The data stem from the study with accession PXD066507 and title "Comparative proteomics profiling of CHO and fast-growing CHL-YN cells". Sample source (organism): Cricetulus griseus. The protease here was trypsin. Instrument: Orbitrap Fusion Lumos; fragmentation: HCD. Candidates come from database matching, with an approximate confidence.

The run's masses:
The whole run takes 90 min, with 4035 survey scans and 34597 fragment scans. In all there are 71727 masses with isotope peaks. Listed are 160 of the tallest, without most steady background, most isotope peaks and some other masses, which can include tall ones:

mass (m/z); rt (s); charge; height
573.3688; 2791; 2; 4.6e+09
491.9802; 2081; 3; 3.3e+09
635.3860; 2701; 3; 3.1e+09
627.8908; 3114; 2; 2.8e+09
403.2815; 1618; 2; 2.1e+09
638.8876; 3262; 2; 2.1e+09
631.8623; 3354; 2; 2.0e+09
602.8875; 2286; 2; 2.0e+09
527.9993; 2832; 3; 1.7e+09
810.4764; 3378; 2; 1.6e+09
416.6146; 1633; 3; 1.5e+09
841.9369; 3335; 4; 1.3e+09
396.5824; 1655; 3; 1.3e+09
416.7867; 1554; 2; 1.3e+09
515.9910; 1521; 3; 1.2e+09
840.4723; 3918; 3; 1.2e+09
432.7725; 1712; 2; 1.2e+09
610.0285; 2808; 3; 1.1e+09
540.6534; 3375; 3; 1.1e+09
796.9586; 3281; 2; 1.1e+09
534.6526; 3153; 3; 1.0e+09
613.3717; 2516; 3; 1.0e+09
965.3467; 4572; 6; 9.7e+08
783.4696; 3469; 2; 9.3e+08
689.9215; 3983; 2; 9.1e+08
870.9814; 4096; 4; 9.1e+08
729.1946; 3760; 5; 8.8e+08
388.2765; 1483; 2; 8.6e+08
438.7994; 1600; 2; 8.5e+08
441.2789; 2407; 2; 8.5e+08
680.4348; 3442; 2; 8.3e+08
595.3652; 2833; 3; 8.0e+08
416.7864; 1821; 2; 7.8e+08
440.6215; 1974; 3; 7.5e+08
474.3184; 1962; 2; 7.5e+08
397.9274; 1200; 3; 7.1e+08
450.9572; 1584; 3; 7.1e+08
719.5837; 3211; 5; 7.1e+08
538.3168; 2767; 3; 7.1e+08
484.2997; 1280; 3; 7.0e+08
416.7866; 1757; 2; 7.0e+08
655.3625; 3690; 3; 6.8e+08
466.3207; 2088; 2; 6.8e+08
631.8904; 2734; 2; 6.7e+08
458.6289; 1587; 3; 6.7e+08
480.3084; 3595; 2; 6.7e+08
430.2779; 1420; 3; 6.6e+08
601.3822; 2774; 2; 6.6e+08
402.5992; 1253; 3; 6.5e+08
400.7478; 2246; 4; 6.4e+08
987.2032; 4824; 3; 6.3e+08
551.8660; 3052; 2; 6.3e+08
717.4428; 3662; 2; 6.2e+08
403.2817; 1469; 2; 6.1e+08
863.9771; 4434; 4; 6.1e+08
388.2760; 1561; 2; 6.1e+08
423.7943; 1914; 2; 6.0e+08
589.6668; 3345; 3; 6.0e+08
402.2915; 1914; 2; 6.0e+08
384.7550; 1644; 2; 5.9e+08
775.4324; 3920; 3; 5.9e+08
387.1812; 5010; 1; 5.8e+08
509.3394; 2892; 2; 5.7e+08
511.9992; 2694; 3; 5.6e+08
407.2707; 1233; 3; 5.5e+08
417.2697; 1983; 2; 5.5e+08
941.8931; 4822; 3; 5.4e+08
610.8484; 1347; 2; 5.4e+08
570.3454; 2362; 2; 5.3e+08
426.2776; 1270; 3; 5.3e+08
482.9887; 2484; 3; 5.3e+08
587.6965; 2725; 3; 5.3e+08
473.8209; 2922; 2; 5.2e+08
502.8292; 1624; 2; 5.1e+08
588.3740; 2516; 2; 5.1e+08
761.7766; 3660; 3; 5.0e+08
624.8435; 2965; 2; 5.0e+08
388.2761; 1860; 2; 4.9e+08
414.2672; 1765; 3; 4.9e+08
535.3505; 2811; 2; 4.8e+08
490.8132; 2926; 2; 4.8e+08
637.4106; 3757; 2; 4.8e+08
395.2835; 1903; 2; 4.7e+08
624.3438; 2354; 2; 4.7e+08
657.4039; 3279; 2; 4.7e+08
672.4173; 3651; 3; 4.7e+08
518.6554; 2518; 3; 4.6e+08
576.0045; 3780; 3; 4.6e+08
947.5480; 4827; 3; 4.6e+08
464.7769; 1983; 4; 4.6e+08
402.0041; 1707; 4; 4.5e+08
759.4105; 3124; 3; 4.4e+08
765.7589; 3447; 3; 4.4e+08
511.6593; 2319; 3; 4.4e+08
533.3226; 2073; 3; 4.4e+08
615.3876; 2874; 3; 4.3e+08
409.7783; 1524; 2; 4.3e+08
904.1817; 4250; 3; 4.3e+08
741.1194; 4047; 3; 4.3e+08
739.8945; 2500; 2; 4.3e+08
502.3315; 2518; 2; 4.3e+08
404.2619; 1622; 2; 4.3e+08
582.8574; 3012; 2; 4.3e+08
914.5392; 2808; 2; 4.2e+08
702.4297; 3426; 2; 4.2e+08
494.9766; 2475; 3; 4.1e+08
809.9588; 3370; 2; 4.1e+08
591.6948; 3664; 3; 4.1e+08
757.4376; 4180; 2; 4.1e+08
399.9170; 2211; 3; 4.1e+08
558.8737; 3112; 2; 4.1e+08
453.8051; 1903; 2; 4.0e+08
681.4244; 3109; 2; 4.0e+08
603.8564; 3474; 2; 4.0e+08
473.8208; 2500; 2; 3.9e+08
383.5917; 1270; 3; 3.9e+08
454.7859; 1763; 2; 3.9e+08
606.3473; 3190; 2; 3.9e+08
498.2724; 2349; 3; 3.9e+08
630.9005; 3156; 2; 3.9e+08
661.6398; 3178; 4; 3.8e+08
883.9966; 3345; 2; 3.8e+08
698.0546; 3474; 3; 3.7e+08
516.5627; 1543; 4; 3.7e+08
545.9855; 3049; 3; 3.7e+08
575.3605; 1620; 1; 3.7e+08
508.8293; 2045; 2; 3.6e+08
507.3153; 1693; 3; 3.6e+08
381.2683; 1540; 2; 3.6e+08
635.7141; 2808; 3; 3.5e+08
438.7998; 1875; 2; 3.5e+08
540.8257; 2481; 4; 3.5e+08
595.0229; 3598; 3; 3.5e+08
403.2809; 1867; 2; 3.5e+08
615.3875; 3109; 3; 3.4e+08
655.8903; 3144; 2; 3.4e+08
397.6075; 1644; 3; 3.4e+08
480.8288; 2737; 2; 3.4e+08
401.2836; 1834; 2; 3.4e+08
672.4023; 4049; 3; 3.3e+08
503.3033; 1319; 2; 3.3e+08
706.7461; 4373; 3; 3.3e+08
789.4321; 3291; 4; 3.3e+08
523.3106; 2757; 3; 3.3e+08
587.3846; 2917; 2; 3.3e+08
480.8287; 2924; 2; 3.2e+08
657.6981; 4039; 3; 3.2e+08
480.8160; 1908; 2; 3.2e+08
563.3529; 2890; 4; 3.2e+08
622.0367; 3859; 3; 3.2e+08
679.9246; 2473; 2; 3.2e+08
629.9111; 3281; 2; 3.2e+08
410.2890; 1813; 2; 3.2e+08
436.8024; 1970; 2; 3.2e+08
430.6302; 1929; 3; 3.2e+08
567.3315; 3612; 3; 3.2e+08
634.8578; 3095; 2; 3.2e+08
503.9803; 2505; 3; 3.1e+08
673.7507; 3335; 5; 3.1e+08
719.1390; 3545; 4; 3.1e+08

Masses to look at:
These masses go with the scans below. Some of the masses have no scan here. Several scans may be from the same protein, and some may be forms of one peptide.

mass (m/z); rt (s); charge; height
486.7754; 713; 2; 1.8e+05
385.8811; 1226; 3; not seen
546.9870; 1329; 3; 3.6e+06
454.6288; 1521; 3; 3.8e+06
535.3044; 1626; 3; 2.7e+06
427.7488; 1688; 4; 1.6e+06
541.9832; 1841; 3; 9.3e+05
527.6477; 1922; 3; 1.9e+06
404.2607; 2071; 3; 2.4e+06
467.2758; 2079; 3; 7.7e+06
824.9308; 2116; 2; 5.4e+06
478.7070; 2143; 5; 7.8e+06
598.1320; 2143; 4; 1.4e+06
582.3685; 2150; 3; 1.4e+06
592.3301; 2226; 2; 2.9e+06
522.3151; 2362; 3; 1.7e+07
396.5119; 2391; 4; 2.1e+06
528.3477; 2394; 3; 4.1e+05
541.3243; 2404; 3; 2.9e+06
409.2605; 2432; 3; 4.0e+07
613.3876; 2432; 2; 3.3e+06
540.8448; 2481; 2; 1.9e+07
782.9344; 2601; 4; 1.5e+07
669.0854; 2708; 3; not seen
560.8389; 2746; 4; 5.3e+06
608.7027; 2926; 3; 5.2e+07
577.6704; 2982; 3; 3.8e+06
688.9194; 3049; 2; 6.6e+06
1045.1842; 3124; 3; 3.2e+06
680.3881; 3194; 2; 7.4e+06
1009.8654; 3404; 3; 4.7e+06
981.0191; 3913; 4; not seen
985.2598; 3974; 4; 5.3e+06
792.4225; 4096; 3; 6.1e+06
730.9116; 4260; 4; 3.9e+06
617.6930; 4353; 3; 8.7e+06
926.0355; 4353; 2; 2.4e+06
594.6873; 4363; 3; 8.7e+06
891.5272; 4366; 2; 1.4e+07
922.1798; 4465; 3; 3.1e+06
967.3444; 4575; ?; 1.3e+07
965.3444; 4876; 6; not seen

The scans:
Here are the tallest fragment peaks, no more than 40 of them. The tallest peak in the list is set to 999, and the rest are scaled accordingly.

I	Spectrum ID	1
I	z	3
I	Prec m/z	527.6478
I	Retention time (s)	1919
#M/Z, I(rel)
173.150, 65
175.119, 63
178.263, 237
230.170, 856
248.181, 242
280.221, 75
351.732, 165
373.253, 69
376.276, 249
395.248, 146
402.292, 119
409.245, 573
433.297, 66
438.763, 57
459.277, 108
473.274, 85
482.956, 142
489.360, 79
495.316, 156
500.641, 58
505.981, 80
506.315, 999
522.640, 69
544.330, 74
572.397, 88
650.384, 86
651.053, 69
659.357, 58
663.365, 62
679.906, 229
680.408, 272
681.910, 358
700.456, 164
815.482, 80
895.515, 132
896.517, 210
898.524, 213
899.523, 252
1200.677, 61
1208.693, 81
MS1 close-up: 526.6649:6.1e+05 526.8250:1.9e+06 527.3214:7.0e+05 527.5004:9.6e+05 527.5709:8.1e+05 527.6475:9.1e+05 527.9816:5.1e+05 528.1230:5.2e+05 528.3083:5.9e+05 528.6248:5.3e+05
Best hit: (+229.16)-K(+229.16)DDQM(+15.99)LK(+229.16) (0.99)
Interpreted peaks: {"376.28": "y1 +K(+229.16)", "489.36": "y2 +L", "351.73": "b2++ +(+229.16)-K(+229.16)D", "409.25": "b3++ +D", "473.27": "b4++ +Q", "572.40": "y3-CH4SO", "700.46": "y4-CH4SO", "815.48": "y5-CH4SO", "506.32": "parent-CH4SO+++", "230.17": "cleaved tag"}

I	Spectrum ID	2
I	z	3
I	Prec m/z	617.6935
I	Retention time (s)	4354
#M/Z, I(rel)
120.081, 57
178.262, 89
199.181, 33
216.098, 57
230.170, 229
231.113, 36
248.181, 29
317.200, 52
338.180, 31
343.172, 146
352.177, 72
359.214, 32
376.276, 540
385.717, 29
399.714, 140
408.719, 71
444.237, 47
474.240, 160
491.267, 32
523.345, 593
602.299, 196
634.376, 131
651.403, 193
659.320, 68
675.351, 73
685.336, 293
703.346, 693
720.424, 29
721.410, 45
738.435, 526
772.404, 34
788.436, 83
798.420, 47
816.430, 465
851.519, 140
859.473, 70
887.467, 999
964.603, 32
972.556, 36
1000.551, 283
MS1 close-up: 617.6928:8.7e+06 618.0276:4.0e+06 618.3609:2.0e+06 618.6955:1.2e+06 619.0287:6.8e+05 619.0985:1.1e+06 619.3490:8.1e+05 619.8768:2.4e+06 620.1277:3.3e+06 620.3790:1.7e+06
Best hit: (+229.16)-EDQTLALLSQFK(+229.16) (0.99)
Interpreted peaks: {"376.28": "y1 +K(+229.16)", "523.35": "y2 +F", "651.40": "y3 +Q", "738.44": "y4 +S", "851.52": "y5 +L", "964.60": "y6 +L", "359.21": "b1 +(+229.16)-E", "474.24": "b2 +D", "602.30": "b3 +Q", "703.35": "b4 +T", "816.43": "b5 +L", "887.47": "b6 +A", "1000.55": "b7 +L", "634.38": "y3-NH3", "720.42": "y4-H2O", "721.41": "y4-NH3", "685.34": "b4-H2O", "798.42": "b5-H2O", "675.35": "a4", "788.44": "a5", "859.47": "a6", "972.56": "a7", "216.10": "internal SQ", "120.08": "immonium F", "230.17": "cleaved tag"}

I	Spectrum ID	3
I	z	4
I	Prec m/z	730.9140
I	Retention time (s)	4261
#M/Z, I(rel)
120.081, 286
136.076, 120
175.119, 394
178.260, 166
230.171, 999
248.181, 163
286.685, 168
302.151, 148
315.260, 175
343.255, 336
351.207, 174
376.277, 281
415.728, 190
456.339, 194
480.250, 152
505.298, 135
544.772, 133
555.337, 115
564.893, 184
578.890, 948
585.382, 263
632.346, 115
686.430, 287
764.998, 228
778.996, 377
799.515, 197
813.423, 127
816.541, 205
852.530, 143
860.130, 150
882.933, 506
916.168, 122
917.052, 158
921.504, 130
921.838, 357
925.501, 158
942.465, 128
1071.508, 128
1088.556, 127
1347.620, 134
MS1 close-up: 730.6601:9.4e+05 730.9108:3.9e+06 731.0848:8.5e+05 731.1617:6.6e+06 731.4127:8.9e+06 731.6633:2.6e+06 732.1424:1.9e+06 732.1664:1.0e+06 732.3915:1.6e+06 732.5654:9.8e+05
Best hit: (+229.16)-LIETLK(+229.16)PFGVFEEEEELQRR (0.99)
Interpreted peaks: {"175.12": "y1 +R", "286.69": "y4++ +LQR", "351.21": "y5++ +E", "415.73": "y6++ +E", "480.25": "y7++ +E", "544.77": "y8++ +E", "882.93": "y14++", "860.13": "y19+++", "343.26": "b1 +(+229.16)-L", "456.34": "b2 +I", "585.38": "b3 +E", "686.43": "b4 +T", "799.52": "b5 +L", "578.89": "b6++ +K(+229.16)", "779.00": "b10++", "852.53": "b11++ +F", "917.05": "b12++ +E", "916.17": "b19+++", "555.34": "y4-NH3", "813.42": "y6-NH3", "942.47": "y7-NH3", "1071.51": "y8-NH3", "1347.62": "y10-NH3", "315.26": "a1", "302.15": "internal PFG", "120.08": "immonium F", "230.17": "cleaved tag"}

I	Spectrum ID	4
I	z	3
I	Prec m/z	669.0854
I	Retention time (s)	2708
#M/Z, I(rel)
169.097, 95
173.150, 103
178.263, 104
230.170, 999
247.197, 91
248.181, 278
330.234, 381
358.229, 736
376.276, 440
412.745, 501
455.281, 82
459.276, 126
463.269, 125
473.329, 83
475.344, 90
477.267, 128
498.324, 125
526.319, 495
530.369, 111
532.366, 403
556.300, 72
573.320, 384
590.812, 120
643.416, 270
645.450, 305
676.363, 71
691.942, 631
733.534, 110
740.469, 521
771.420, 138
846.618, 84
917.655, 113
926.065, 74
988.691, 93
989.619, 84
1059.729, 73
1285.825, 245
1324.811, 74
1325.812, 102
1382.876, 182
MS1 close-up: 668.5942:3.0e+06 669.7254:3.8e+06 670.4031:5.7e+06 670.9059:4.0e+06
Best hit: (+229.16)-QPAPPPEAAALK(+229.16)K(+229.16) (0.99)
Interpreted peaks: {"376.28": "y1 +K(+229.16)", "733.53": "y2 +K(+229.16)", "846.62": "y3 +L", "917.66": "y4 +A", "988.69": "y5 +A", "1059.73": "y6 +A", "530.37": "y6++", "1285.83": "y8 +PE", "643.42": "y8++", "1382.88": "y9 +P", "691.94": "y9++", "740.47": "y10++ +P", "358.23": "b1 +(+229.16)-Q", "455.28": "b2 +P", "526.32": "b3 +A", "330.23": "a1", "498.32": "a3", "169.10": "internal PA", "230.17": "cleaved tag"}

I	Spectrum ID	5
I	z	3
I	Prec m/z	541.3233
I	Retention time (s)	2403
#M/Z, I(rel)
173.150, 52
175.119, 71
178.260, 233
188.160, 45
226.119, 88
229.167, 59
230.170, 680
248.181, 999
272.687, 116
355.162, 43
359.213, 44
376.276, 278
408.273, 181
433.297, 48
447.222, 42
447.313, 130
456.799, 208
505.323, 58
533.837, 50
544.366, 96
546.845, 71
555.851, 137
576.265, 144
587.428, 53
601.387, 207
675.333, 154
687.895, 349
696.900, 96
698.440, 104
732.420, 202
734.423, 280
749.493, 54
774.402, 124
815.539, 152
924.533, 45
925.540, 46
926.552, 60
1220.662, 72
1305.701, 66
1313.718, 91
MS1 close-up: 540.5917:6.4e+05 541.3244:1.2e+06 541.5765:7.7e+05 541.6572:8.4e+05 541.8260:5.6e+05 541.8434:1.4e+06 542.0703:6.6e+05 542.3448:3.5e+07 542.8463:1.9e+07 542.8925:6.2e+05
Best hit: unidentified

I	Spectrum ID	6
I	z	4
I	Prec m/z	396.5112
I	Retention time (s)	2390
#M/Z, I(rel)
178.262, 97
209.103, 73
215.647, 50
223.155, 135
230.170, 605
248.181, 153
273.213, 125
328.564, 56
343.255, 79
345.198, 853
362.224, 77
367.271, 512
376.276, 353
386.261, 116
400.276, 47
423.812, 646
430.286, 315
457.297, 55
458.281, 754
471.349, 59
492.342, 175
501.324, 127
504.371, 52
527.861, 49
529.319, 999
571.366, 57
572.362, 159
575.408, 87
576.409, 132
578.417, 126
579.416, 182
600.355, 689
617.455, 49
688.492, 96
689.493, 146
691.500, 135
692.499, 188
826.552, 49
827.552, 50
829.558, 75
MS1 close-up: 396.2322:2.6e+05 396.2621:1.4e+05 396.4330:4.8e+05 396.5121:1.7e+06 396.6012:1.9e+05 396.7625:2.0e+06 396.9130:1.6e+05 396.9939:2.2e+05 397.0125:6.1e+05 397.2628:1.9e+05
Best hit: (+229.16)-DIAAHIK(+229.16)K(+229.16) (0.99)
Interpreted peaks: {"376.28": "y1 +K(+229.16)", "367.27": "y2++ +K(+229.16)", "423.81": "y3++ +I", "492.34": "y4++ +H", "328.56": "y4+++", "527.86": "y5++ +A", "345.20": "b1 +(+229.16)-D", "458.28": "b2 +I", "529.32": "b3 +A", "600.36": "b4 +A", "430.29": "a2", "501.32": "a3", "572.36": "a4", "209.10": "internal AH", "471.35": "internal IK(+229.16)", "230.17": "cleaved tag"}

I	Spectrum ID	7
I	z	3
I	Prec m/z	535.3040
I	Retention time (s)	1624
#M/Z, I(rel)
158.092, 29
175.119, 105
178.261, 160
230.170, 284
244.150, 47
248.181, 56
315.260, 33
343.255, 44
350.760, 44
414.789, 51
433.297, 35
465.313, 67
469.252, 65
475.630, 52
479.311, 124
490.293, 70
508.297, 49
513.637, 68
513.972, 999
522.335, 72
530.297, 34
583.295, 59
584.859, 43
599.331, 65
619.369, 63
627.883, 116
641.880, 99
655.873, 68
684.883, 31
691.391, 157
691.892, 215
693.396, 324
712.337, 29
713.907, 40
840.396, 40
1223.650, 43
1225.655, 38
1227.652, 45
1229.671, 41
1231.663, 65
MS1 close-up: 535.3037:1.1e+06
Best hit: (+229.16)-LK(+229.16)QENPNM(+15.99)R (0.90)
Interpreted peaks: {"175.12": "y1 +R", "343.26": "b1 +(+229.16)-L", "350.76": "b2++ +K(+229.16)", "414.79": "b3++ +Q", "479.31": "b4++ +E", "584.86": "b6++ +NP", "641.88": "b7++ +N", "158.09": "y1-NH3", "469.25": "y4-CH4SO", "583.30": "y5-CH4SO", "712.34": "y6-CH4SO", "840.40": "y7-CH4SO", "315.26": "a1", "513.97": "parent-CH4SO+++", "230.17": "cleaved tag"}

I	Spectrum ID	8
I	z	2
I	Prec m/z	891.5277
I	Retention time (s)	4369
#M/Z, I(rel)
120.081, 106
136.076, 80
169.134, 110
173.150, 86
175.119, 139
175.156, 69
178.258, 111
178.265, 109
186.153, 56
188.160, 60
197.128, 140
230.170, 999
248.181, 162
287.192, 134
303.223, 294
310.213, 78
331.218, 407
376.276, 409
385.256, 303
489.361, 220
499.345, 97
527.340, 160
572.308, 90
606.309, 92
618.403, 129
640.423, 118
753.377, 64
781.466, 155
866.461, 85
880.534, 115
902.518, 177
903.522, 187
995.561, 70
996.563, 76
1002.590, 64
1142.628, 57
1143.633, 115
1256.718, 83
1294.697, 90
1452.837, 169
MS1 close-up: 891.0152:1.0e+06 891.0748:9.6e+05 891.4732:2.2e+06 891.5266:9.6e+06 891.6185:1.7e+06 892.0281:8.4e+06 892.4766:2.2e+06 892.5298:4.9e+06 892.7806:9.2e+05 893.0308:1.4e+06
Best hit: (+229.16)-TPVLFDVYEIK(+229.16) (0.99)
Interpreted peaks: {"376.28": "y1 +K(+229.16)", "489.36": "y2 +I", "618.40": "y3 +E", "781.47": "y4 +Y", "880.53": "y5 +V", "995.56": "y6 +D", "1142.63": "y7 +F", "331.22": "b1 +(+229.16)-T", "527.34": "b3 +PV", "640.42": "b4 +L", "902.52": "b6 +FD", "303.22": "a1", "499.35": "a3", "169.13": "internal PV-CO", "197.13": "internal PV", "310.21": "internal PVL", "572.31": "internal PVLFD", "120.08": "immonium F", "136.08": "immonium Y", "230.17": "cleaved tag", "903.52": "b6 iso1", "996.56": "y6 iso1"}

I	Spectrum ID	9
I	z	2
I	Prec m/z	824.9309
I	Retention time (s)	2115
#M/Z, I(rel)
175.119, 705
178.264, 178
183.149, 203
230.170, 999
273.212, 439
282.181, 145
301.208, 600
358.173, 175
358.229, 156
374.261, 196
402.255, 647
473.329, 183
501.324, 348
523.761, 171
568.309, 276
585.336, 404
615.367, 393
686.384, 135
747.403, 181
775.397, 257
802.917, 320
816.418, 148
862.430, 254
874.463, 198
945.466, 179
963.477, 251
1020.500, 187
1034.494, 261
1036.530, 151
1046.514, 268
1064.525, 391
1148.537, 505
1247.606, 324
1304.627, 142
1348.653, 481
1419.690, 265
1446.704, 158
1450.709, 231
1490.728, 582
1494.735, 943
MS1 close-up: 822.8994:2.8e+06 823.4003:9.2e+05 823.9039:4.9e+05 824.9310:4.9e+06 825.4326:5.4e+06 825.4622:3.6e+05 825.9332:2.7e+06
Best hit: (+229.16)-ATVNC(+57.02)STTPIAER (0.99)
Interpreted peaks: {"175.12": "y1 +R", "585.34": "y5", "686.38": "y6 +T", "874.46": "y8 +ST", "1034.49": "y9 +C(+57.02)", "1148.54": "y10 +N", "1247.61": "y11 +V", "1348.65": "y12 +T", "301.21": "b1 +(+229.16)-A", "402.26": "b2 +T", "501.32": "b3 +V", "615.37": "b4 +N", "775.40": "b5 +C(+57.02)", "862.43": "b6 +S", "963.48": "b7 +T", "1064.53": "b8 +T", "358.17": "y3-NH3", "568.31": "y5-NH3", "945.47": "b7-H2O", "1046.51": "b8-H2O", "273.21": "a1", "374.26": "a2", "473.33": "a3", "747.40": "a5", "1036.53": "a8", "816.42": "parent-NH3++", "282.18": "internal PIA", "230.17": "cleaved tag"}

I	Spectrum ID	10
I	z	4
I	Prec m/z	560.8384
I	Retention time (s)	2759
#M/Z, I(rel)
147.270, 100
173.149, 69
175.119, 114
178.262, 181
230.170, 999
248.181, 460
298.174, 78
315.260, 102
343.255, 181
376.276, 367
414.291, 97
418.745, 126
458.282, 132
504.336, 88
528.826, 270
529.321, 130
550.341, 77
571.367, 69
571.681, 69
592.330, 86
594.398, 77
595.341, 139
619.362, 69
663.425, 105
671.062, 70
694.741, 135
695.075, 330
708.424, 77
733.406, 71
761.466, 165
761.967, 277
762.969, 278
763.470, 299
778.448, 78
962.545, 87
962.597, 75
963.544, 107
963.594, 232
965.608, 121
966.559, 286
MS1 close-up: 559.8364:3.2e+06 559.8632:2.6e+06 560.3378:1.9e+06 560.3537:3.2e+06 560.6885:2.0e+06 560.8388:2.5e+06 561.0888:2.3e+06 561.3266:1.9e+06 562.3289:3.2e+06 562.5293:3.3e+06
Best hit: (+229.16)-LADK(+229.16)YEEAK(+229.16)EK(+229.16) (0.90)
Interpreted peaks: {"376.28": "y1 +K(+229.16)", "343.26": "b1 +(+229.16)-L", "414.29": "b2 +A", "529.32": "b3 +D", "315.26": "a1", "230.17": "cleaved tag"}

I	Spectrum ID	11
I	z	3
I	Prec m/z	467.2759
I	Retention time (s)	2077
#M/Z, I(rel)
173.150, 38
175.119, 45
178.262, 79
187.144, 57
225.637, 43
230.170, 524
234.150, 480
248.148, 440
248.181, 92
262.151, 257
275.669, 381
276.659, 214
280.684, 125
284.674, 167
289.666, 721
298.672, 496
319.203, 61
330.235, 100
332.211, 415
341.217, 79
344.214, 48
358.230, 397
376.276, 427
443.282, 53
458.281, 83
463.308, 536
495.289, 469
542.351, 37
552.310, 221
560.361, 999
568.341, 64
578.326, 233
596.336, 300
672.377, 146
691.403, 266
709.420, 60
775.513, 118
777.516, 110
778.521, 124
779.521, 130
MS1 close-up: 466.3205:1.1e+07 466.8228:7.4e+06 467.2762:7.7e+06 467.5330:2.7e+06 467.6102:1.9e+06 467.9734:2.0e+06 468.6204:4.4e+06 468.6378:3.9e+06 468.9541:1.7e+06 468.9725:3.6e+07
Best hit: (+229.16)-QHTIMPSK(+229.16) (0.99)
Interpreted peaks: {"376.28": "y1 +K(+229.16)", "463.31": "y2 +S", "560.36": "y3 +P", "280.68": "y3++", "691.40": "y4 +M", "358.23": "b1 +(+229.16)-Q", "495.29": "b2 +H", "248.15": "b2++", "596.34": "b3 +T", "298.67": "b3++", "709.42": "b4 +I", "542.35": "y3-H2O", "578.33": "b3-H2O", "289.67": "b3-H2O++", "330.24": "a1", "568.34": "a3", "230.17": "cleaved tag"}

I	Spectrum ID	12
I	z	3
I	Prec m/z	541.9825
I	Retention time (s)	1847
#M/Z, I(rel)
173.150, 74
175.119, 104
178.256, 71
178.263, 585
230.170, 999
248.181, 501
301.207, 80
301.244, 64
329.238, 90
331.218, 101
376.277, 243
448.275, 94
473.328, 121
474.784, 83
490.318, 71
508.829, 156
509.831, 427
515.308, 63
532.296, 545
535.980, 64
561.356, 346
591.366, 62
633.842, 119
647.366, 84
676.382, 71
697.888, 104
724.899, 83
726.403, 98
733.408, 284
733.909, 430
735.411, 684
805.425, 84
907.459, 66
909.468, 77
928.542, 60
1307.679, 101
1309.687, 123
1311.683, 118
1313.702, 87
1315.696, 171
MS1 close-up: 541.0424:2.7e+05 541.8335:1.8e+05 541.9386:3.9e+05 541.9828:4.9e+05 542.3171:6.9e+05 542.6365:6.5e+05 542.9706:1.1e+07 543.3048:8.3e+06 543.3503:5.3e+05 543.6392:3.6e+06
Best hit: (+229.16)-TMK(+229.16)EN(+0.98)ANK(+229.16) (0.99)
Interpreted peaks: {"376.28": "y1 +K(+229.16)", "490.32": "y2 +N", "561.36": "y3 +A", "676.38": "y4 +N(+0.98)", "805.43": "y5 +E", "647.37": "y7++ +MK(+229.16)", "331.22": "b1 +(+229.16)-T", "474.78": "b4++ +MK(+229.16)E", "532.30": "b5++ +N(+0.98)", "535.98": "parent-H2O+++", "230.17": "cleaved tag"}

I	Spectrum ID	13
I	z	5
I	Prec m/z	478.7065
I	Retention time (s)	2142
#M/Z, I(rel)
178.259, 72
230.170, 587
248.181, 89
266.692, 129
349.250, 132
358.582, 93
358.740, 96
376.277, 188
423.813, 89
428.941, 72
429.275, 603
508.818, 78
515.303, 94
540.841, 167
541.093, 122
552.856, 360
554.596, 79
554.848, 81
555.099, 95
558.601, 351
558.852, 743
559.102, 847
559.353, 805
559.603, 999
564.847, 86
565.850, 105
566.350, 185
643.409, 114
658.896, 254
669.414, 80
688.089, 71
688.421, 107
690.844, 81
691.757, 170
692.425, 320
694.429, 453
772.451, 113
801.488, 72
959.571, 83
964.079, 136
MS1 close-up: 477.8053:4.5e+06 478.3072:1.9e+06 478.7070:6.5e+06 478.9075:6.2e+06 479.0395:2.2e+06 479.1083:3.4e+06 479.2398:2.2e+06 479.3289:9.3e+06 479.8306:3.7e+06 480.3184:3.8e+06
Best hit: (+229.16)-K(+229.16)EK(+229.16)PDEEIK(+229.16)K(+229.16) (0.98)
Interpreted peaks: {"376.28": "y1 +K(+229.16)", "423.81": "y3++ +IK(+229.16)", "552.86": "y5++ +EE", "658.90": "y7++ +PD", "358.74": "b2++ +(+229.16)-K(+229.16)E", "358.58": "b3+++ +K(+229.16)", "643.41": "b5++ +PD", "429.28": "b5+++", "772.45": "b7++ +EE", "515.30": "b7+++", "230.17": "cleaved tag"}

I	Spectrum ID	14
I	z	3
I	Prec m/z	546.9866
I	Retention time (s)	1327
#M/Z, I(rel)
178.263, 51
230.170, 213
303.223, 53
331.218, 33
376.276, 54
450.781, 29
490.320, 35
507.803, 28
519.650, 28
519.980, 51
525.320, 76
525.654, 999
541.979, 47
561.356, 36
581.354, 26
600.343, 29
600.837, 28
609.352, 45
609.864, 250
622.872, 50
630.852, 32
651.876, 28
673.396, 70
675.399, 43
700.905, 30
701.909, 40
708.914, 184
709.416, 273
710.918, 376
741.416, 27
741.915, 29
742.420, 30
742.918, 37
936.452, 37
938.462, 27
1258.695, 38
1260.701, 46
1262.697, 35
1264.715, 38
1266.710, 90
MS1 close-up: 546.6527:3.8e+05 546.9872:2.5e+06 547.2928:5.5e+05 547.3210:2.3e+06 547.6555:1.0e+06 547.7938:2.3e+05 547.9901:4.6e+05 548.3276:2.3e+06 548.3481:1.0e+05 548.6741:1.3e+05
Compared with scan 12, the neutral mass is about 15.01 Da heavier. The peaks in common include scan 12's b1, y1, y2 and y3.
Best hit: (+229.16)-TM(+15.99)K(+229.16)ENANK(+229.16) (0.90)
Interpreted peaks: {"376.28": "y1 +K(+229.16)", "490.32": "y2 +N", "561.36": "y3 +A", "675.40": "y4 +N", "581.35": "y6++ +K(+229.16)E", "331.22": "b1 +(+229.16)-T", "303.22": "a1", "525.65": "parent-CH4SO+++", "230.17": "cleaved tag"}

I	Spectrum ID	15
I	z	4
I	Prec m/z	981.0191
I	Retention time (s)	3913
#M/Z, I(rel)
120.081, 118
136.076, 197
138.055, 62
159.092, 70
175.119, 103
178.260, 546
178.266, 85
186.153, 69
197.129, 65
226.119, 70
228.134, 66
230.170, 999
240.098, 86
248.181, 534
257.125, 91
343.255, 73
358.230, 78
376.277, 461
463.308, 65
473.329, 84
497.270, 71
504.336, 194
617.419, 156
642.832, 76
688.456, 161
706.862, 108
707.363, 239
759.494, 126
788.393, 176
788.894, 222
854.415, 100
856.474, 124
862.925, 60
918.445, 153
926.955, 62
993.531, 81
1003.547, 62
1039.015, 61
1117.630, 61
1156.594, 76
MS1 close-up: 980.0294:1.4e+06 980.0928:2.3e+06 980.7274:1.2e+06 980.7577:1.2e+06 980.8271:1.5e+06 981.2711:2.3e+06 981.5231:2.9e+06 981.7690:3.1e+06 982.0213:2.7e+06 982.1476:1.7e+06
Best hit: (+229.16)-QLQEQHYQQYMQQLYQVQLAQQQAALQK(+229.16) (0.90)
Interpreted peaks: {"376.28": "y1 +K(+229.16)", "504.34": "y2 +Q", "617.42": "y3 +L", "688.46": "y4 +A", "759.49": "y5 +A", "358.23": "b1 +(+229.16)-Q", "856.47": "b5", "993.53": "b6 +H", "497.27": "b6++", "1156.59": "b7 +Y", "642.83": "b8++ +Q", "706.86": "b9++ +Q", "788.39": "b10++ +Y", "136.08": "immonium Y", "230.17": "cleaved tag", "788.89": "b10++ iso1"}

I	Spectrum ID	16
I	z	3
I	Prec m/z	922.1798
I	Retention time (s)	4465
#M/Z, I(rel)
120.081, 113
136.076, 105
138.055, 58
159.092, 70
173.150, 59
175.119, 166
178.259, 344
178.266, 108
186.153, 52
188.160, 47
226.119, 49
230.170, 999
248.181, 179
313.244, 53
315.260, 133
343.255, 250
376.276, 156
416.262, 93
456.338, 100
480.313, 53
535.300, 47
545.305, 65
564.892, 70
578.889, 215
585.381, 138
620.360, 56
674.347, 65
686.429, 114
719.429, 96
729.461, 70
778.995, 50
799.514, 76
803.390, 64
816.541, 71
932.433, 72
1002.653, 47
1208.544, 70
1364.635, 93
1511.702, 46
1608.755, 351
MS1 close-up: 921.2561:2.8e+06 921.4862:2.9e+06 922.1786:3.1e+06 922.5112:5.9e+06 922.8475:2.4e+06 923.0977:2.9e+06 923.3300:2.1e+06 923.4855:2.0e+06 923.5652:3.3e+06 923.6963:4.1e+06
Relative to scan 3, this peptide measures about 156.11 Da lighter. The peaks in common include that scan's b1, b2, b3, b4, b5, b6++, b10++ and y1.
Best hit: (+229.16)-LIETLK(+229.16)PFGVFEEEEELQR (0.99)
Interpreted peaks: {"175.12": "y1 +R", "416.26": "y3 +LQ", "545.31": "y4 +E", "674.35": "y5 +E", "803.39": "y6 +E", "932.43": "y7 +E", "1208.54": "y9 +FE", "1364.64": "y11 +GV", "1511.70": "y12 +F", "1608.76": "y13 +P", "343.26": "b1 +(+229.16)-L", "456.34": "b2 +I", "585.38": "b3 +E", "686.43": "b4 +T", "799.51": "b5 +L", "578.89": "b6++ +K(+229.16)", "729.46": "b9++ +PFG", "779.00": "b10++ +V", "315.26": "a1", "120.08": "immonium F", "230.17": "cleaved tag"}

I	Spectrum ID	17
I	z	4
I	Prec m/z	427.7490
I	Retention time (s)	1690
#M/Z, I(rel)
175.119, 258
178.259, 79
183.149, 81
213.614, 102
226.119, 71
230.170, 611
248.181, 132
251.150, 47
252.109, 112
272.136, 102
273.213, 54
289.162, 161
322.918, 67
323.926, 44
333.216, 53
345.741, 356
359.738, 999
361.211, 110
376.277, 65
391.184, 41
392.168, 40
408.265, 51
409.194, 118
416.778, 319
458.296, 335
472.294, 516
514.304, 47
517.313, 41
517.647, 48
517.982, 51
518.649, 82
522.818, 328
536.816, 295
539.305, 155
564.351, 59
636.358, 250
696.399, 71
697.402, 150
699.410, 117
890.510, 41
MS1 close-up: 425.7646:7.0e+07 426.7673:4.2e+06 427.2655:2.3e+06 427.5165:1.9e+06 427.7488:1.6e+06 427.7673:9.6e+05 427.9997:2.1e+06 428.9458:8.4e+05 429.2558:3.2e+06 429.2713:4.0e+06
Best hit: (+229.16)-MK(+229.16)PQEPIHNR (0.99)
Interpreted peaks: {"175.12": "y1 +R", "289.16": "y2 +N", "213.61": "y3++ +H", "539.31": "y4 +I", "636.36": "y5 +P", "361.21": "b1 +(+229.16)-M", "359.74": "b2++ +K(+229.16)", "408.27": "b3++ +P", "472.29": "b4++ +Q", "536.82": "b5++ +E", "272.14": "y2-NH3", "409.19": "y3-NH3", "333.22": "a1", "226.12": "internal PQ", "251.15": "internal IH", "252.11": "internal HN", "230.17": "cleaved tag"}

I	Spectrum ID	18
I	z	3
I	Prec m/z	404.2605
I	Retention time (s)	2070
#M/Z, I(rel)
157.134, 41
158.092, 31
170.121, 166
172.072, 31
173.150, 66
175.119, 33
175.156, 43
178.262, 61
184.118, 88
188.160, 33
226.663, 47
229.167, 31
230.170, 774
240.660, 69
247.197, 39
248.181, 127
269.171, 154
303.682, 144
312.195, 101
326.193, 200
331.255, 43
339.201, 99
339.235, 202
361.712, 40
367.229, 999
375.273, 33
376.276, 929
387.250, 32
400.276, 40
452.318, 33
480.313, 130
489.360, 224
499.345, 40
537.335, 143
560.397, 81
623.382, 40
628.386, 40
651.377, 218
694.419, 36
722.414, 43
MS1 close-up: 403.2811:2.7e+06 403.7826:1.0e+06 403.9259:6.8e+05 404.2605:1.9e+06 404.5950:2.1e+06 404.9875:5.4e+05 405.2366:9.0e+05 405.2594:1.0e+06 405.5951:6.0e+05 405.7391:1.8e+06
Best hit: (+229.16)-HLGNAIK(+229.16) (0.99)
Interpreted peaks: {"376.28": "y1 +K(+229.16)", "489.36": "y2 +I", "560.40": "y3 +A", "367.23": "b1 +(+229.16)-H", "184.12": "b1++", "480.31": "b2 +L", "240.66": "b2++", "537.34": "b3 +G", "269.17": "b3++", "651.38": "b4 +N", "326.19": "b4++", "722.41": "b5 +A", "361.71": "b5++", "339.24": "a1", "452.32": "a2", "623.38": "a4", "694.42": "a5", "172.07": "internal GN", "230.17": "cleaved tag"}

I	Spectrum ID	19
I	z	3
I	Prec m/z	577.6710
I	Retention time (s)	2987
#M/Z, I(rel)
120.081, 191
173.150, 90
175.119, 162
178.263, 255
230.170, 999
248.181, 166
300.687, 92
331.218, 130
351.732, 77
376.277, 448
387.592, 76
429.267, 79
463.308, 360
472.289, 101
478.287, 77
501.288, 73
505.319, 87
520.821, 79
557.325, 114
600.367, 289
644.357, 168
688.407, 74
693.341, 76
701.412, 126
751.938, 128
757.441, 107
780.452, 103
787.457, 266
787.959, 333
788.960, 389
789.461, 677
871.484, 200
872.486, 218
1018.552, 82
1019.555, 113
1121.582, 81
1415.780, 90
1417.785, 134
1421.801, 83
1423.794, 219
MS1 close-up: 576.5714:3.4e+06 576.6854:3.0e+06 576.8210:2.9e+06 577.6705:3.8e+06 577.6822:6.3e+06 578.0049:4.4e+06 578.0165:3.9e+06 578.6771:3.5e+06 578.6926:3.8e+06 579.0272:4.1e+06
Best hit: (+229.16)-AQQSLNFIHSK(+229.16) (0.99)
Interpreted peaks: {"376.28": "y1 +K(+229.16)", "463.31": "y2 +S", "600.37": "y3 +H", "300.69": "y3++", "429.27": "b2 +(+229.16)-AQ", "557.33": "b3 +Q", "644.36": "b4 +S", "757.44": "b5 +L", "871.48": "b6 +N", "1018.55": "b7 +F", "120.08": "immonium F", "230.17": "cleaved tag", "872.49": "b6 iso1"}

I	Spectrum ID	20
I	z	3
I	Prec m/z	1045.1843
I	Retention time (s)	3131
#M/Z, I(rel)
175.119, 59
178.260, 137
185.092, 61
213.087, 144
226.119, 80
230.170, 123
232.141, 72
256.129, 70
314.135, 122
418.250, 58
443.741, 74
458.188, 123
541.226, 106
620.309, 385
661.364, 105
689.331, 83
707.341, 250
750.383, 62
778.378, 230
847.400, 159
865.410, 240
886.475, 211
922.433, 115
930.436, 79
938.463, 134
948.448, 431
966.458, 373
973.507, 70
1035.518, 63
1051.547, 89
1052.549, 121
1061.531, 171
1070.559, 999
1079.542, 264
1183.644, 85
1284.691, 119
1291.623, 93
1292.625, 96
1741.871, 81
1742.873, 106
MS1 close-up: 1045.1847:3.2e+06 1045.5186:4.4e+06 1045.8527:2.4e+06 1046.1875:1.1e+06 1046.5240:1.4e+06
Best hit: (+229.16)-STSDSASTLPDTPGTSDTLPSPQTNTLGR (0.99)
Interpreted peaks: {"175.12": "y1 +R", "232.14": "y2 +G", "661.36": "y6", "886.48": "y8 +PQ", "443.74": "y8++", "973.51": "y9 +S", "1070.56": "y10 +P", "1183.64": "y11 +L", "1284.69": "y12 +T", "1741.87": "y17", "418.25": "b2 +(+229.16)-ST", "620.31": "b4 +SD", "707.34": "b5 +S", "778.38": "b6 +A", "865.41": "b7 +S", "966.46": "b8 +T", "1079.54": "b9 +L", "1291.62": "b11 +PD", "1052.55": "y10-H2O", "689.33": "b5-H2O", "847.40": "b7-H2O", "948.45": "b8-H2O", "1061.53": "b9-H2O", "750.38": "a6", "938.46": "a8", "1051.55": "a9", "185.09": "internal PS", "213.09": "internal PD", "226.12": "internal PQ", "256.13": "internal TPG", "314.14": "internal PDT", "458.19": "internal PGTSD", "230.17": "cleaved tag", "1292.63": "b11 iso1", "1742.87": "y17 iso1"}

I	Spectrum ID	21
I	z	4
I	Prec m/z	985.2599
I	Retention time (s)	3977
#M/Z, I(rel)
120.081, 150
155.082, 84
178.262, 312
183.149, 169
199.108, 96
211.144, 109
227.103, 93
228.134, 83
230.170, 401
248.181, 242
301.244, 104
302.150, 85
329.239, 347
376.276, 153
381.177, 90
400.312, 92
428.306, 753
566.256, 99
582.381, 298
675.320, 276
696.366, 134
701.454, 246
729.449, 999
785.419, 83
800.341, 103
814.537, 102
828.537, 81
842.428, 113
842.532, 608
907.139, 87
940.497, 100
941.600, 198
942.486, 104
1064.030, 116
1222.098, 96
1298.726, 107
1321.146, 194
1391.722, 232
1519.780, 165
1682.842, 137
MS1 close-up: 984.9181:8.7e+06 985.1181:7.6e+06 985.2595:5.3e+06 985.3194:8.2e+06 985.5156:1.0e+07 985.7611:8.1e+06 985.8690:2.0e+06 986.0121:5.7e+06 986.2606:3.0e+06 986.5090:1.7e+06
Best hit: (+229.16)-VVPGFIVQGGDPTGTGTGGESIYGAPFK(+229.16)DEFHSR (0.90)
Interpreted peaks: {"675.32": "y5", "1391.72": "y9", "696.37": "y9++", "1519.78": "y11 +GA", "1682.84": "y12 +Y", "329.24": "b1 +(+229.16)-V", "428.31": "b2 +V", "582.38": "b4 +PG", "729.45": "b5 +F", "842.53": "b6 +I", "941.60": "b7 +V", "1298.73": "b11", "301.24": "a1", "400.31": "a2", "701.45": "a5", "814.54": "a6", "155.08": "internal PG", "199.11": "internal PT", "228.13": "internal VQ", "302.15": "internal PGF", "120.08": "immonium F", "230.17": "cleaved tag"}

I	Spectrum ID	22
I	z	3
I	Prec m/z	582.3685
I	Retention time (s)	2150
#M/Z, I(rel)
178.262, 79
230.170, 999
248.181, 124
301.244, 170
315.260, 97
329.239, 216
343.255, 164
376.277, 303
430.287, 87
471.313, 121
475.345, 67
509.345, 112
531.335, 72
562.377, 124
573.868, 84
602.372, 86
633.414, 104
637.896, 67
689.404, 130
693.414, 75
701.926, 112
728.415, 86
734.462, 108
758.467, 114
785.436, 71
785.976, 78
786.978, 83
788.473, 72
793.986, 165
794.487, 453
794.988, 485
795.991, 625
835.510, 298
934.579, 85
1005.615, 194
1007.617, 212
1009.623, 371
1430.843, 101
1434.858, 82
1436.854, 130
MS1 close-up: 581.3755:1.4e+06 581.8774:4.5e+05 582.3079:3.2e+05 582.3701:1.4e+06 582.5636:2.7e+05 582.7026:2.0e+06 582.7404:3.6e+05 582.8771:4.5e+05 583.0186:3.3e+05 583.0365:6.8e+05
Best hit: (+229.16)-LQQEGVQK(+229.16)K(+229.16) (0.99)
Interpreted peaks: {"376.28": "y1 +K(+229.16)", "509.35": "y5++", "573.87": "y6++ +E", "637.90": "y7++ +Q", "701.93": "y8++ +Q", "343.26": "b1 +(+229.16)-L", "471.31": "b2 +Q", "728.42": "b4 +QE", "785.44": "b5 +G", "693.41": "y8-NH3++", "315.26": "a1", "230.17": "cleaved tag"}
Probable second peptide in the scan: (+229.16)-VTTASVK(+229.16) [z=2] - b2 430.29, y2 475.35, b3 531.34, y3 562.38, b4 602.37, y4 633.41, b5 689.40, y5 734.46, b6 788.47, y6 835.51

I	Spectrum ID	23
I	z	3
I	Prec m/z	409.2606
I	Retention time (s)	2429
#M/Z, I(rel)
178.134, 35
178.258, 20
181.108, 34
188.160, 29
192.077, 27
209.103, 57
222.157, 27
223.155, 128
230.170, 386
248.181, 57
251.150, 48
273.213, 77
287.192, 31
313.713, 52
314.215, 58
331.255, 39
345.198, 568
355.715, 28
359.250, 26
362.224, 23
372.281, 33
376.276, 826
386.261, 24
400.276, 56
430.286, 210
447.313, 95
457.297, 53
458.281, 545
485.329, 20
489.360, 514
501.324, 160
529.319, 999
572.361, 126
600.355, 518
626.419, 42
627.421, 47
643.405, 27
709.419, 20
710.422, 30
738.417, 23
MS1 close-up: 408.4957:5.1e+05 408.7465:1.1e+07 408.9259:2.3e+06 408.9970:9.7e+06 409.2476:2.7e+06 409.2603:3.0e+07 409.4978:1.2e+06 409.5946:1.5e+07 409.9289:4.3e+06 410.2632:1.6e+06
Compared with scan 6, this peptide measures about 357.26 Da lighter. Recurring here: that scan's b1, b2, b3, b4 and y1. Shifted by that mass, divided by the ion's charge: that scan's y4++ to 313.71 (y3++ here).
Best hit: (+229.16)-DIAAHIK(+229.16) (0.99)
Interpreted peaks: {"376.28": "y1 +K(+229.16)", "489.36": "y2 +I", "626.42": "y3 +H", "313.71": "y3++", "345.20": "b1 +(+229.16)-D", "458.28": "b2 +I", "529.32": "b3 +A", "600.36": "b4 +A", "359.25": "y1-NH3", "430.29": "a2", "501.32": "a3", "572.36": "a4", "181.11": "internal AH-CO", "209.10": "internal AH", "223.16": "internal HI-CO", "251.15": "internal HI", "230.17": "cleaved tag"}

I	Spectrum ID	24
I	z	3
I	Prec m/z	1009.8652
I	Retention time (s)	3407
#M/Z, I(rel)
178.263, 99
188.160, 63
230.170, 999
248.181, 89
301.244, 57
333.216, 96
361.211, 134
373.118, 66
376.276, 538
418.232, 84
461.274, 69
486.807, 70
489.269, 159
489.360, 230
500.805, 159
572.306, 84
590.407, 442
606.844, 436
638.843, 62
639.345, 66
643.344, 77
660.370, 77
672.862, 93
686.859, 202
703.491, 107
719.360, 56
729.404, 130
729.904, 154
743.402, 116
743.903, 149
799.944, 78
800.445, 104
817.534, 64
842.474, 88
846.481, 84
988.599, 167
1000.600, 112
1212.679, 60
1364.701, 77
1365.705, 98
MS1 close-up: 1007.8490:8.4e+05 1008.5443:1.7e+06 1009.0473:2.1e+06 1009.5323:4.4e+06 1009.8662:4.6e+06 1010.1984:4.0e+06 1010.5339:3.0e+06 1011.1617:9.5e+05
Best hit: no confident match

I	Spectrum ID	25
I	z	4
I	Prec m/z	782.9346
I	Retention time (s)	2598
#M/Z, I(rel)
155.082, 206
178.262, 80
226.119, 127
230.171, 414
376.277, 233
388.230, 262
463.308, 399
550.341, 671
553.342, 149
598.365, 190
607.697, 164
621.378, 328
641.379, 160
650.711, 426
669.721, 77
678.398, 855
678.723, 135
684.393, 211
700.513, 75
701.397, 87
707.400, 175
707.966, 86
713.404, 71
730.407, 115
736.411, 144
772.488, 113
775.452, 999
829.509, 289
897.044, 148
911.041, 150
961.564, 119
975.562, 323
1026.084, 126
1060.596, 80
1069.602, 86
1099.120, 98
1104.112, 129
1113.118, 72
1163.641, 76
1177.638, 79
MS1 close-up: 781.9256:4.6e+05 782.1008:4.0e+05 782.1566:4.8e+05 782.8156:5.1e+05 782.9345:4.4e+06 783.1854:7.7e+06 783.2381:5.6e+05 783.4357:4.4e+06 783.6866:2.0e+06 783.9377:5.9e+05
Best hit: (+229.16)-LK(+229.16)VEK(+229.16)EENYETSSEPGASSK(+229.16) (0.99)
Interpreted peaks: {"376.28": "y1 +K(+229.16)", "463.31": "y2 +S", "550.34": "y3 +S", "621.38": "y4 +A", "678.40": "y5 +G", "775.45": "y6 +P", "388.23": "y6++", "700.51": "b2 +(+229.16)-LK(+229.16)", "707.97": "b6++", "772.49": "b7++ +E", "829.51": "b8++ +N", "553.34": "b8+++", "911.04": "b9++ +Y", "607.70": "b9+++", "975.56": "b10++ +E", "650.71": "b10+++", "1026.08": "b11++ +T", "684.39": "b11+++", "1069.60": "b12++ +S", "713.40": "b12+++", "1113.12": "b13++ +S", "1177.64": "b14++ +E", "1060.60": "b12-H2O++", "1104.11": "b13-H2O++", "155.08": "internal PG", "226.12": "internal PGA", "230.17": "cleaved tag"}

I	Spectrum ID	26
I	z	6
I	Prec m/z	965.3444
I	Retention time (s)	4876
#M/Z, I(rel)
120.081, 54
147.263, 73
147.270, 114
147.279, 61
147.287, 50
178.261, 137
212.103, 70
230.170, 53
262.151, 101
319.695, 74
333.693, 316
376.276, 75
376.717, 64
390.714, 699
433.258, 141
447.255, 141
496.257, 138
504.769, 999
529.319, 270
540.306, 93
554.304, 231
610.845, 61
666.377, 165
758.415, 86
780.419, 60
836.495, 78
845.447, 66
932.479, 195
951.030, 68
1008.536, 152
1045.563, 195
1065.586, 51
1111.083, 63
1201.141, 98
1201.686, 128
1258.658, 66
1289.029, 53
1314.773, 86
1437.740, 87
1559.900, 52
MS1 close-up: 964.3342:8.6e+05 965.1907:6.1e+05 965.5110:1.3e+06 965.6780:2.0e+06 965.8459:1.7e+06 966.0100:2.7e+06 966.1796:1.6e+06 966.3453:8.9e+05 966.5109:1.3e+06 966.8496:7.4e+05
Best hit: unidentified

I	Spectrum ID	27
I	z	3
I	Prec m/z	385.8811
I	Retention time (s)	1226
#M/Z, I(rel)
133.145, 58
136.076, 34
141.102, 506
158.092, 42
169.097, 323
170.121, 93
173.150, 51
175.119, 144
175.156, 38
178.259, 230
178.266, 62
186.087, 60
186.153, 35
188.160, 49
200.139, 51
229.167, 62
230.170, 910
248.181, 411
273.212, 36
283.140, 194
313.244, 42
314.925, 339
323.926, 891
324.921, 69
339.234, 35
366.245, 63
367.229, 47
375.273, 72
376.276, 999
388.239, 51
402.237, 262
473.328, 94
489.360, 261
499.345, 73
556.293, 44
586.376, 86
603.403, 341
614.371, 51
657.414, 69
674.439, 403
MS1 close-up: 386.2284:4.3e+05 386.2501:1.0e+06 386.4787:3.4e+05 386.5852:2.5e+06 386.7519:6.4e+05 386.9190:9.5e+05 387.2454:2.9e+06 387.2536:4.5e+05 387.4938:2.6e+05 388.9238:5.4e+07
Best hit: (+229.16)-HQQNMLR (0.80)
Interpreted peaks: {"175.12": "y1 +R", "367.23": "b1 +(+229.16)-H", "158.09": "y1-NH3", "339.23": "a1", "230.17": "cleaved tag"}

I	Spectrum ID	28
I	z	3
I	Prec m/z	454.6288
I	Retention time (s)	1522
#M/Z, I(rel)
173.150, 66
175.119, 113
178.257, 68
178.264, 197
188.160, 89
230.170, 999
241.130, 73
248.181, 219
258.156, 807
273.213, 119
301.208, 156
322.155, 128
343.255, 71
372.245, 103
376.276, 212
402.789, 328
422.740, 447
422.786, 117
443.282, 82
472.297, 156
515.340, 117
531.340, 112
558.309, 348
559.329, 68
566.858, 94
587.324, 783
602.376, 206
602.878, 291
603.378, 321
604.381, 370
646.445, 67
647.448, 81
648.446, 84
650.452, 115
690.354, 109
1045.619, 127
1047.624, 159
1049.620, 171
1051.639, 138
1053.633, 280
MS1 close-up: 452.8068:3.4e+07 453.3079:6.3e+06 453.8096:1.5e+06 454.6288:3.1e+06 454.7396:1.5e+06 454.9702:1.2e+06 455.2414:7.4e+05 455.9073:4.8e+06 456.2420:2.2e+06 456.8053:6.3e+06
Best hit: (+229.16)-AAADAK(+229.16)K(+229.16) (0.99)
Interpreted peaks: {"376.28": "y1 +K(+229.16)", "402.79": "y3++ +AK(+229.16)", "531.34": "y6++ +AAD", "301.21": "b1 +(+229.16)-A", "372.25": "b2 +A", "443.28": "b3 +A", "558.31": "b4 +D", "273.21": "a1", "230.17": "cleaved tag"}

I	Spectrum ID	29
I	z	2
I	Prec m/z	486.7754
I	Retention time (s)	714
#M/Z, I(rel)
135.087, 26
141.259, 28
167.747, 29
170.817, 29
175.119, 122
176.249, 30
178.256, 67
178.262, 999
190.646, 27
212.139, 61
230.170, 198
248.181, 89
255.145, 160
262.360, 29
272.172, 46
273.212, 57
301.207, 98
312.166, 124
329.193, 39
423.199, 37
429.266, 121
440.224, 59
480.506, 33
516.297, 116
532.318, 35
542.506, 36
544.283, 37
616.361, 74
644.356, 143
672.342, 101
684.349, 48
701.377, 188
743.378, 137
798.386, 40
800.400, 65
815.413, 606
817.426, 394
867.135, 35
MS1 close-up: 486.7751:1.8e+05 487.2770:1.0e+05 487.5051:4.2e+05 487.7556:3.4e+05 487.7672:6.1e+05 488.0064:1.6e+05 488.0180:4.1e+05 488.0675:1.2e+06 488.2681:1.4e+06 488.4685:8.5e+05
Best hit: (+229.16)-AQSQGPR (0.99)
Interpreted peaks: {"175.12": "y1 +R", "272.17": "y2 +P", "329.19": "y3 +G", "544.28": "y5 +SQ", "672.34": "y6 +Q", "301.21": "b1 +(+229.16)-A", "429.27": "b2 +Q", "516.30": "b3 +S", "644.36": "b4 +Q", "701.38": "b5 +G", "255.15": "y2-NH3", "312.17": "y3-NH3", "440.22": "y4-NH3", "684.35": "b5-NH3", "273.21": "a1", "616.36": "a4", "230.17": "cleaved tag"}

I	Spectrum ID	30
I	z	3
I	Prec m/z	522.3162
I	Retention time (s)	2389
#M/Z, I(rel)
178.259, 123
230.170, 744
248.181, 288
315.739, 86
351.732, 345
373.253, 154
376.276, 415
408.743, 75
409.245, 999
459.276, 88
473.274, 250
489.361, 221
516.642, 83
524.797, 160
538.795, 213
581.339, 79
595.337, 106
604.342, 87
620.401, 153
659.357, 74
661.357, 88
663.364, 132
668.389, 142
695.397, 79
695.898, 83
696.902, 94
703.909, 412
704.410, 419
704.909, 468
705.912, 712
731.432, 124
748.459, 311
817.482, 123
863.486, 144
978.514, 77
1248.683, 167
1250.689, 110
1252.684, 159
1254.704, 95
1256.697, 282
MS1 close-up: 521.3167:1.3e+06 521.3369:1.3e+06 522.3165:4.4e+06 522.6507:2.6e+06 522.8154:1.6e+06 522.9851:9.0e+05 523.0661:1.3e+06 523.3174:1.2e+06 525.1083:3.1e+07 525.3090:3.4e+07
Compared with scan 1, this peptide measures about 15.99 Da lighter. Recurring here: scan 1's b2++, b3++, b4++, y1 and y2.
Best hit: (+229.16)-K(+229.16)DDQMLK(+229.16) (0.99)
Interpreted peaks: {"376.28": "y1 +K(+229.16)", "489.36": "y2 +L", "620.40": "y3 +M", "748.46": "y4 +Q", "863.49": "y5 +D", "978.51": "y6 +D", "351.73": "b2++ +(+229.16)-K(+229.16)D", "817.48": "b3 +D", "409.25": "b3++", "473.27": "b4++ +Q", "538.80": "b5++ +M", "595.34": "b6++ +L", "731.43": "y4-NH3", "516.64": "parent-NH3+++", "230.17": "cleaved tag"}

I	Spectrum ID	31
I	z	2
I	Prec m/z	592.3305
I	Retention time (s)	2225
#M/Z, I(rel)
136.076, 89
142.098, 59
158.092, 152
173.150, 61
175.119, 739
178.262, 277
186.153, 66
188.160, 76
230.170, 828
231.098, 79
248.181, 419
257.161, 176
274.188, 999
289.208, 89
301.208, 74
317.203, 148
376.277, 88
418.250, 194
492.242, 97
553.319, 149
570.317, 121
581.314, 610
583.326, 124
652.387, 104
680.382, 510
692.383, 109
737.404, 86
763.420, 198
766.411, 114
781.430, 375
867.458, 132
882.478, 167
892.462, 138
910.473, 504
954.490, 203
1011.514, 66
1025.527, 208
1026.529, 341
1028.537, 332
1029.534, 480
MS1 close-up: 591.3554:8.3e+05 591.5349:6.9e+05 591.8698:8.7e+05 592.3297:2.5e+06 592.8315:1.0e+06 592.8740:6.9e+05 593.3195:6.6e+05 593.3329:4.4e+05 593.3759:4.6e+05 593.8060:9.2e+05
Best hit: (+229.16)-STYVTEVR (0.99)
Interpreted peaks: {"175.12": "y1 +R", "274.19": "y2 +V", "766.41": "y6", "867.46": "y7 +T", "317.20": "b1 +(+229.16)-S", "418.25": "b2 +T", "581.31": "b3 +Y", "680.38": "b4 +V", "781.43": "b5 +T", "910.47": "b6 +E", "158.09": "y1-NH3", "257.16": "y2-NH3", "763.42": "b5-H2O", "892.46": "b6-H2O", "289.21": "a1", "553.32": "a3", "652.39": "a4", "882.48": "a6", "583.33": "parent-H2O++", "231.10": "internal TE", "136.08": "immonium Y", "230.17": "cleaved tag"}

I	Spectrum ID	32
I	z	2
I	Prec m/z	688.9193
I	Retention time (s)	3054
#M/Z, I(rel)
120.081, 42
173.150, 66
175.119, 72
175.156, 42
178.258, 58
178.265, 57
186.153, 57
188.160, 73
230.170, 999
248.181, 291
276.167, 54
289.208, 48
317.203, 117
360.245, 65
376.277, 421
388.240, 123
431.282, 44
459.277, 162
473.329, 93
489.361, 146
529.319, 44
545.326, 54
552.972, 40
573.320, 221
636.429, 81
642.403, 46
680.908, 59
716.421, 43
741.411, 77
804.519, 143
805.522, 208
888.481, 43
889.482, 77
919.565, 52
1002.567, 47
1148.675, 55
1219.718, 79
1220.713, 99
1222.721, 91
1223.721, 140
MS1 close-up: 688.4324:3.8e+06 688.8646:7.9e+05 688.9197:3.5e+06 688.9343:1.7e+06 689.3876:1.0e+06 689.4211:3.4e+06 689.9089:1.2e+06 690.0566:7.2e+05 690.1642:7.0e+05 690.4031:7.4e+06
Best hit: (+229.16)-SAANPAFLK(+229.16) (0.99)
Interpreted peaks: {"376.28": "y1 +K(+229.16)", "489.36": "y2 +L", "636.43": "y3 +F", "804.52": "y5 +PA", "317.20": "b1 +(+229.16)-S", "388.24": "b2 +A", "459.28": "b3 +A", "573.32": "b4 +N", "741.41": "b6 +PA", "888.48": "b7 +F", "289.21": "a1", "360.25": "a2", "431.28": "a3", "545.33": "a4", "120.08": "immonium F", "230.17": "cleaved tag"}

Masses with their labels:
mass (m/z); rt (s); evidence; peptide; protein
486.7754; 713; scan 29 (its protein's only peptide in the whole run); (+229.16)-AQSQGPR; Synaptopodin 2-like protein (G3GWP0) (rests on one peptide)
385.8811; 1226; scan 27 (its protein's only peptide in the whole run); (+229.16)-HQQNMLR (uncertain); Pacs2, if the peptide is right (rests on one peptide)
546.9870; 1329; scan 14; (+229.16)-TM(+15.99)K(+229.16)ENANK(+229.16); Mtap
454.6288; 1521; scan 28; (+229.16)-AAADAK(+229.16)K(+229.16); Ccdc124
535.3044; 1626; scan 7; (+229.16)-LK(+229.16)QENPNM(+15.99)R; Ccdc124
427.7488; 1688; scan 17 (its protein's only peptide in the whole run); (+229.16)-MK(+229.16)PQEPIHNR; Mtmr2 (rests on one peptide)
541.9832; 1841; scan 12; (+229.16)-TMK(+229.16)EN(+0.98)ANK(+229.16); Mtap
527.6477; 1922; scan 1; (+229.16)-K(+229.16)DDQM(+15.99)LK(+229.16); Kpna2
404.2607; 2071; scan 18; (+229.16)-HLGNAIK(+229.16); Nup88
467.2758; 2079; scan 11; (+229.16)-QHTIMPSK(+229.16); Mtap
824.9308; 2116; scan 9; (+229.16)-ATVNC(+57.02)STTPIAER; Nup88
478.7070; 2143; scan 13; (+229.16)-K(+229.16)EK(+229.16)PDEEIK(+229.16)K(+229.16); Cwc27
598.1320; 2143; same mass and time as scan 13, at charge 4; (+229.16)-K(+229.16)EK(+229.16)PDEEIK(+229.16)K(+229.16); Cwc27
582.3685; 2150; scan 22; (+229.16)-LQQEGVQK(+229.16)K(+229.16); Ktn1
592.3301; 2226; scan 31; (+229.16)-STYVTEVR; Ktn1
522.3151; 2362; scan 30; (+229.16)-K(+229.16)DDQMLK(+229.16); Kpna2
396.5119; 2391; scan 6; (+229.16)-DIAAHIK(+229.16)K(+229.16); Dynein light chain (A0A3L7HMN9)
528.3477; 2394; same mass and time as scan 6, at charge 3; (+229.16)-DIAAHIK(+229.16)K(+229.16); Dynein light chain (A0A3L7HMN9)
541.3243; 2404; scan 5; no label; -
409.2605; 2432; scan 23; (+229.16)-DIAAHIK(+229.16); Dynein light chain (A0A3L7HMN9)
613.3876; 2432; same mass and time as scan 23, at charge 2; (+229.16)-DIAAHIK(+229.16); Dynein light chain (A0A3L7HMN9)
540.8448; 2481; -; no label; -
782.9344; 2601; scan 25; (+229.16)-LK(+229.16)VEK(+229.16)EENYETSSEPGASSK(+229.16); Swi5-dependent recombination DNA repair protein 1 homolog (A0A8C2M753)
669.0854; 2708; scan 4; (+229.16)-QPAPPPEAAALK(+229.16)K(+229.16); Ktn1
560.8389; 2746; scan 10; (+229.16)-LADK(+229.16)YEEAK(+229.16)EK(+229.16); Nup88
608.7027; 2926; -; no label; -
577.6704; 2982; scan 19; (+229.16)-AQQSLNFIHSK(+229.16); Ktn1
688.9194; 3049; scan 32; (+229.16)-SAANPAFLK(+229.16); Nup88
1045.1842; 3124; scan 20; (+229.16)-STSDSASTLPDTPGTSDTLPSPQTNTLGR; Swi5-dependent recombination DNA repair protein 1 homolog (A0A8C2M753)
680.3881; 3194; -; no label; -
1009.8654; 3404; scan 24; no label; -
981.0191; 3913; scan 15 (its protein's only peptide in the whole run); (+229.16)-QLQEQHYQQYMQQLYQVQLAQQQAALQK(+229.16); Golgi resident protein GCP60 (A0A8C2LIF3) (rests on one peptide)
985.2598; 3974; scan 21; (+229.16)-VVPGFIVQGGDPTGTGTGGESIYGAPFK(+229.16)DEFHSR; Cwc27
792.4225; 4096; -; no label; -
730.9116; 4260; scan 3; (+229.16)-LIETLK(+229.16)PFGVFEEEEELQRR; Papola
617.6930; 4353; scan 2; (+229.16)-EDQTLALLSQFK(+229.16); Cwc27
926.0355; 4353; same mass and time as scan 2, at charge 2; (+229.16)-EDQTLALLSQFK(+229.16); Cwc27
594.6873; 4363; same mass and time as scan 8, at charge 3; (+229.16)-TPVLFDVYEIK(+229.16); Anxa11
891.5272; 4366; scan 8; (+229.16)-TPVLFDVYEIK(+229.16); Anxa11
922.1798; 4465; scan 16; (+229.16)-LIETLK(+229.16)PFGVFEEEEELQR; Papola
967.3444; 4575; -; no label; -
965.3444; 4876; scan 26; no label; -

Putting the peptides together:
- Scans 2, 13 and 21: 3 peptides of Spliceosome-associated protein CWC27 homolog (Cwc27, G3HXI0). These scans cover residues 57-90, 184-193 and 381-392 of its 471 residues.
- Scans 3 and 16: 2 peptides of Poly(A) polymerase (Papola, A0A9J7GYZ5). These scans cover residues 45-64 of its 742 residues.
- Scans 4, 19, 22 and 31: 4 peptides of Kinectin 1 (Ktn1, A0A8C2MDD5). These scans cover residues 151-163, 469-477, 1220-1227 and 1285-1295 of its 1350 residues.
- Scans 6 and 23: 2 peptides of Dynein light chain (LOC103159222, A0A3L7HMN9). These scans cover residues 37-44 of its 89 residues.
- Scans 7 and 28: 2 peptides of Coiled-coil domain containing 124 (Ccdc124, G3H4B6). These scans cover residues 24-30 and 178-186 of its 217 residues.
- Scans 9, 10, 18 and 32: 4 peptides of Nuclear pore complex protein Nup88 isoform X2 (Nup88, A0A8C2QGG9). These scans cover residues 158-170, 547-555, 629-639 and 681-687 of its 748 residues.
- Scans 11, 12 and 14: 2 peptides of S-methyl-5'-thioadenosine phosphorylase (Mtap, A0A8C2MQT0). These scans cover residues 64-71 and 239-246 of its 283 residues.
- Scans 20 and 25: 2 peptides of Swi5-dependent recombination DNA repair protein 1 homolog (LOC100755061, A0A8C2M753). These scans cover residues 152-180 and 208-227 of its 375 residues.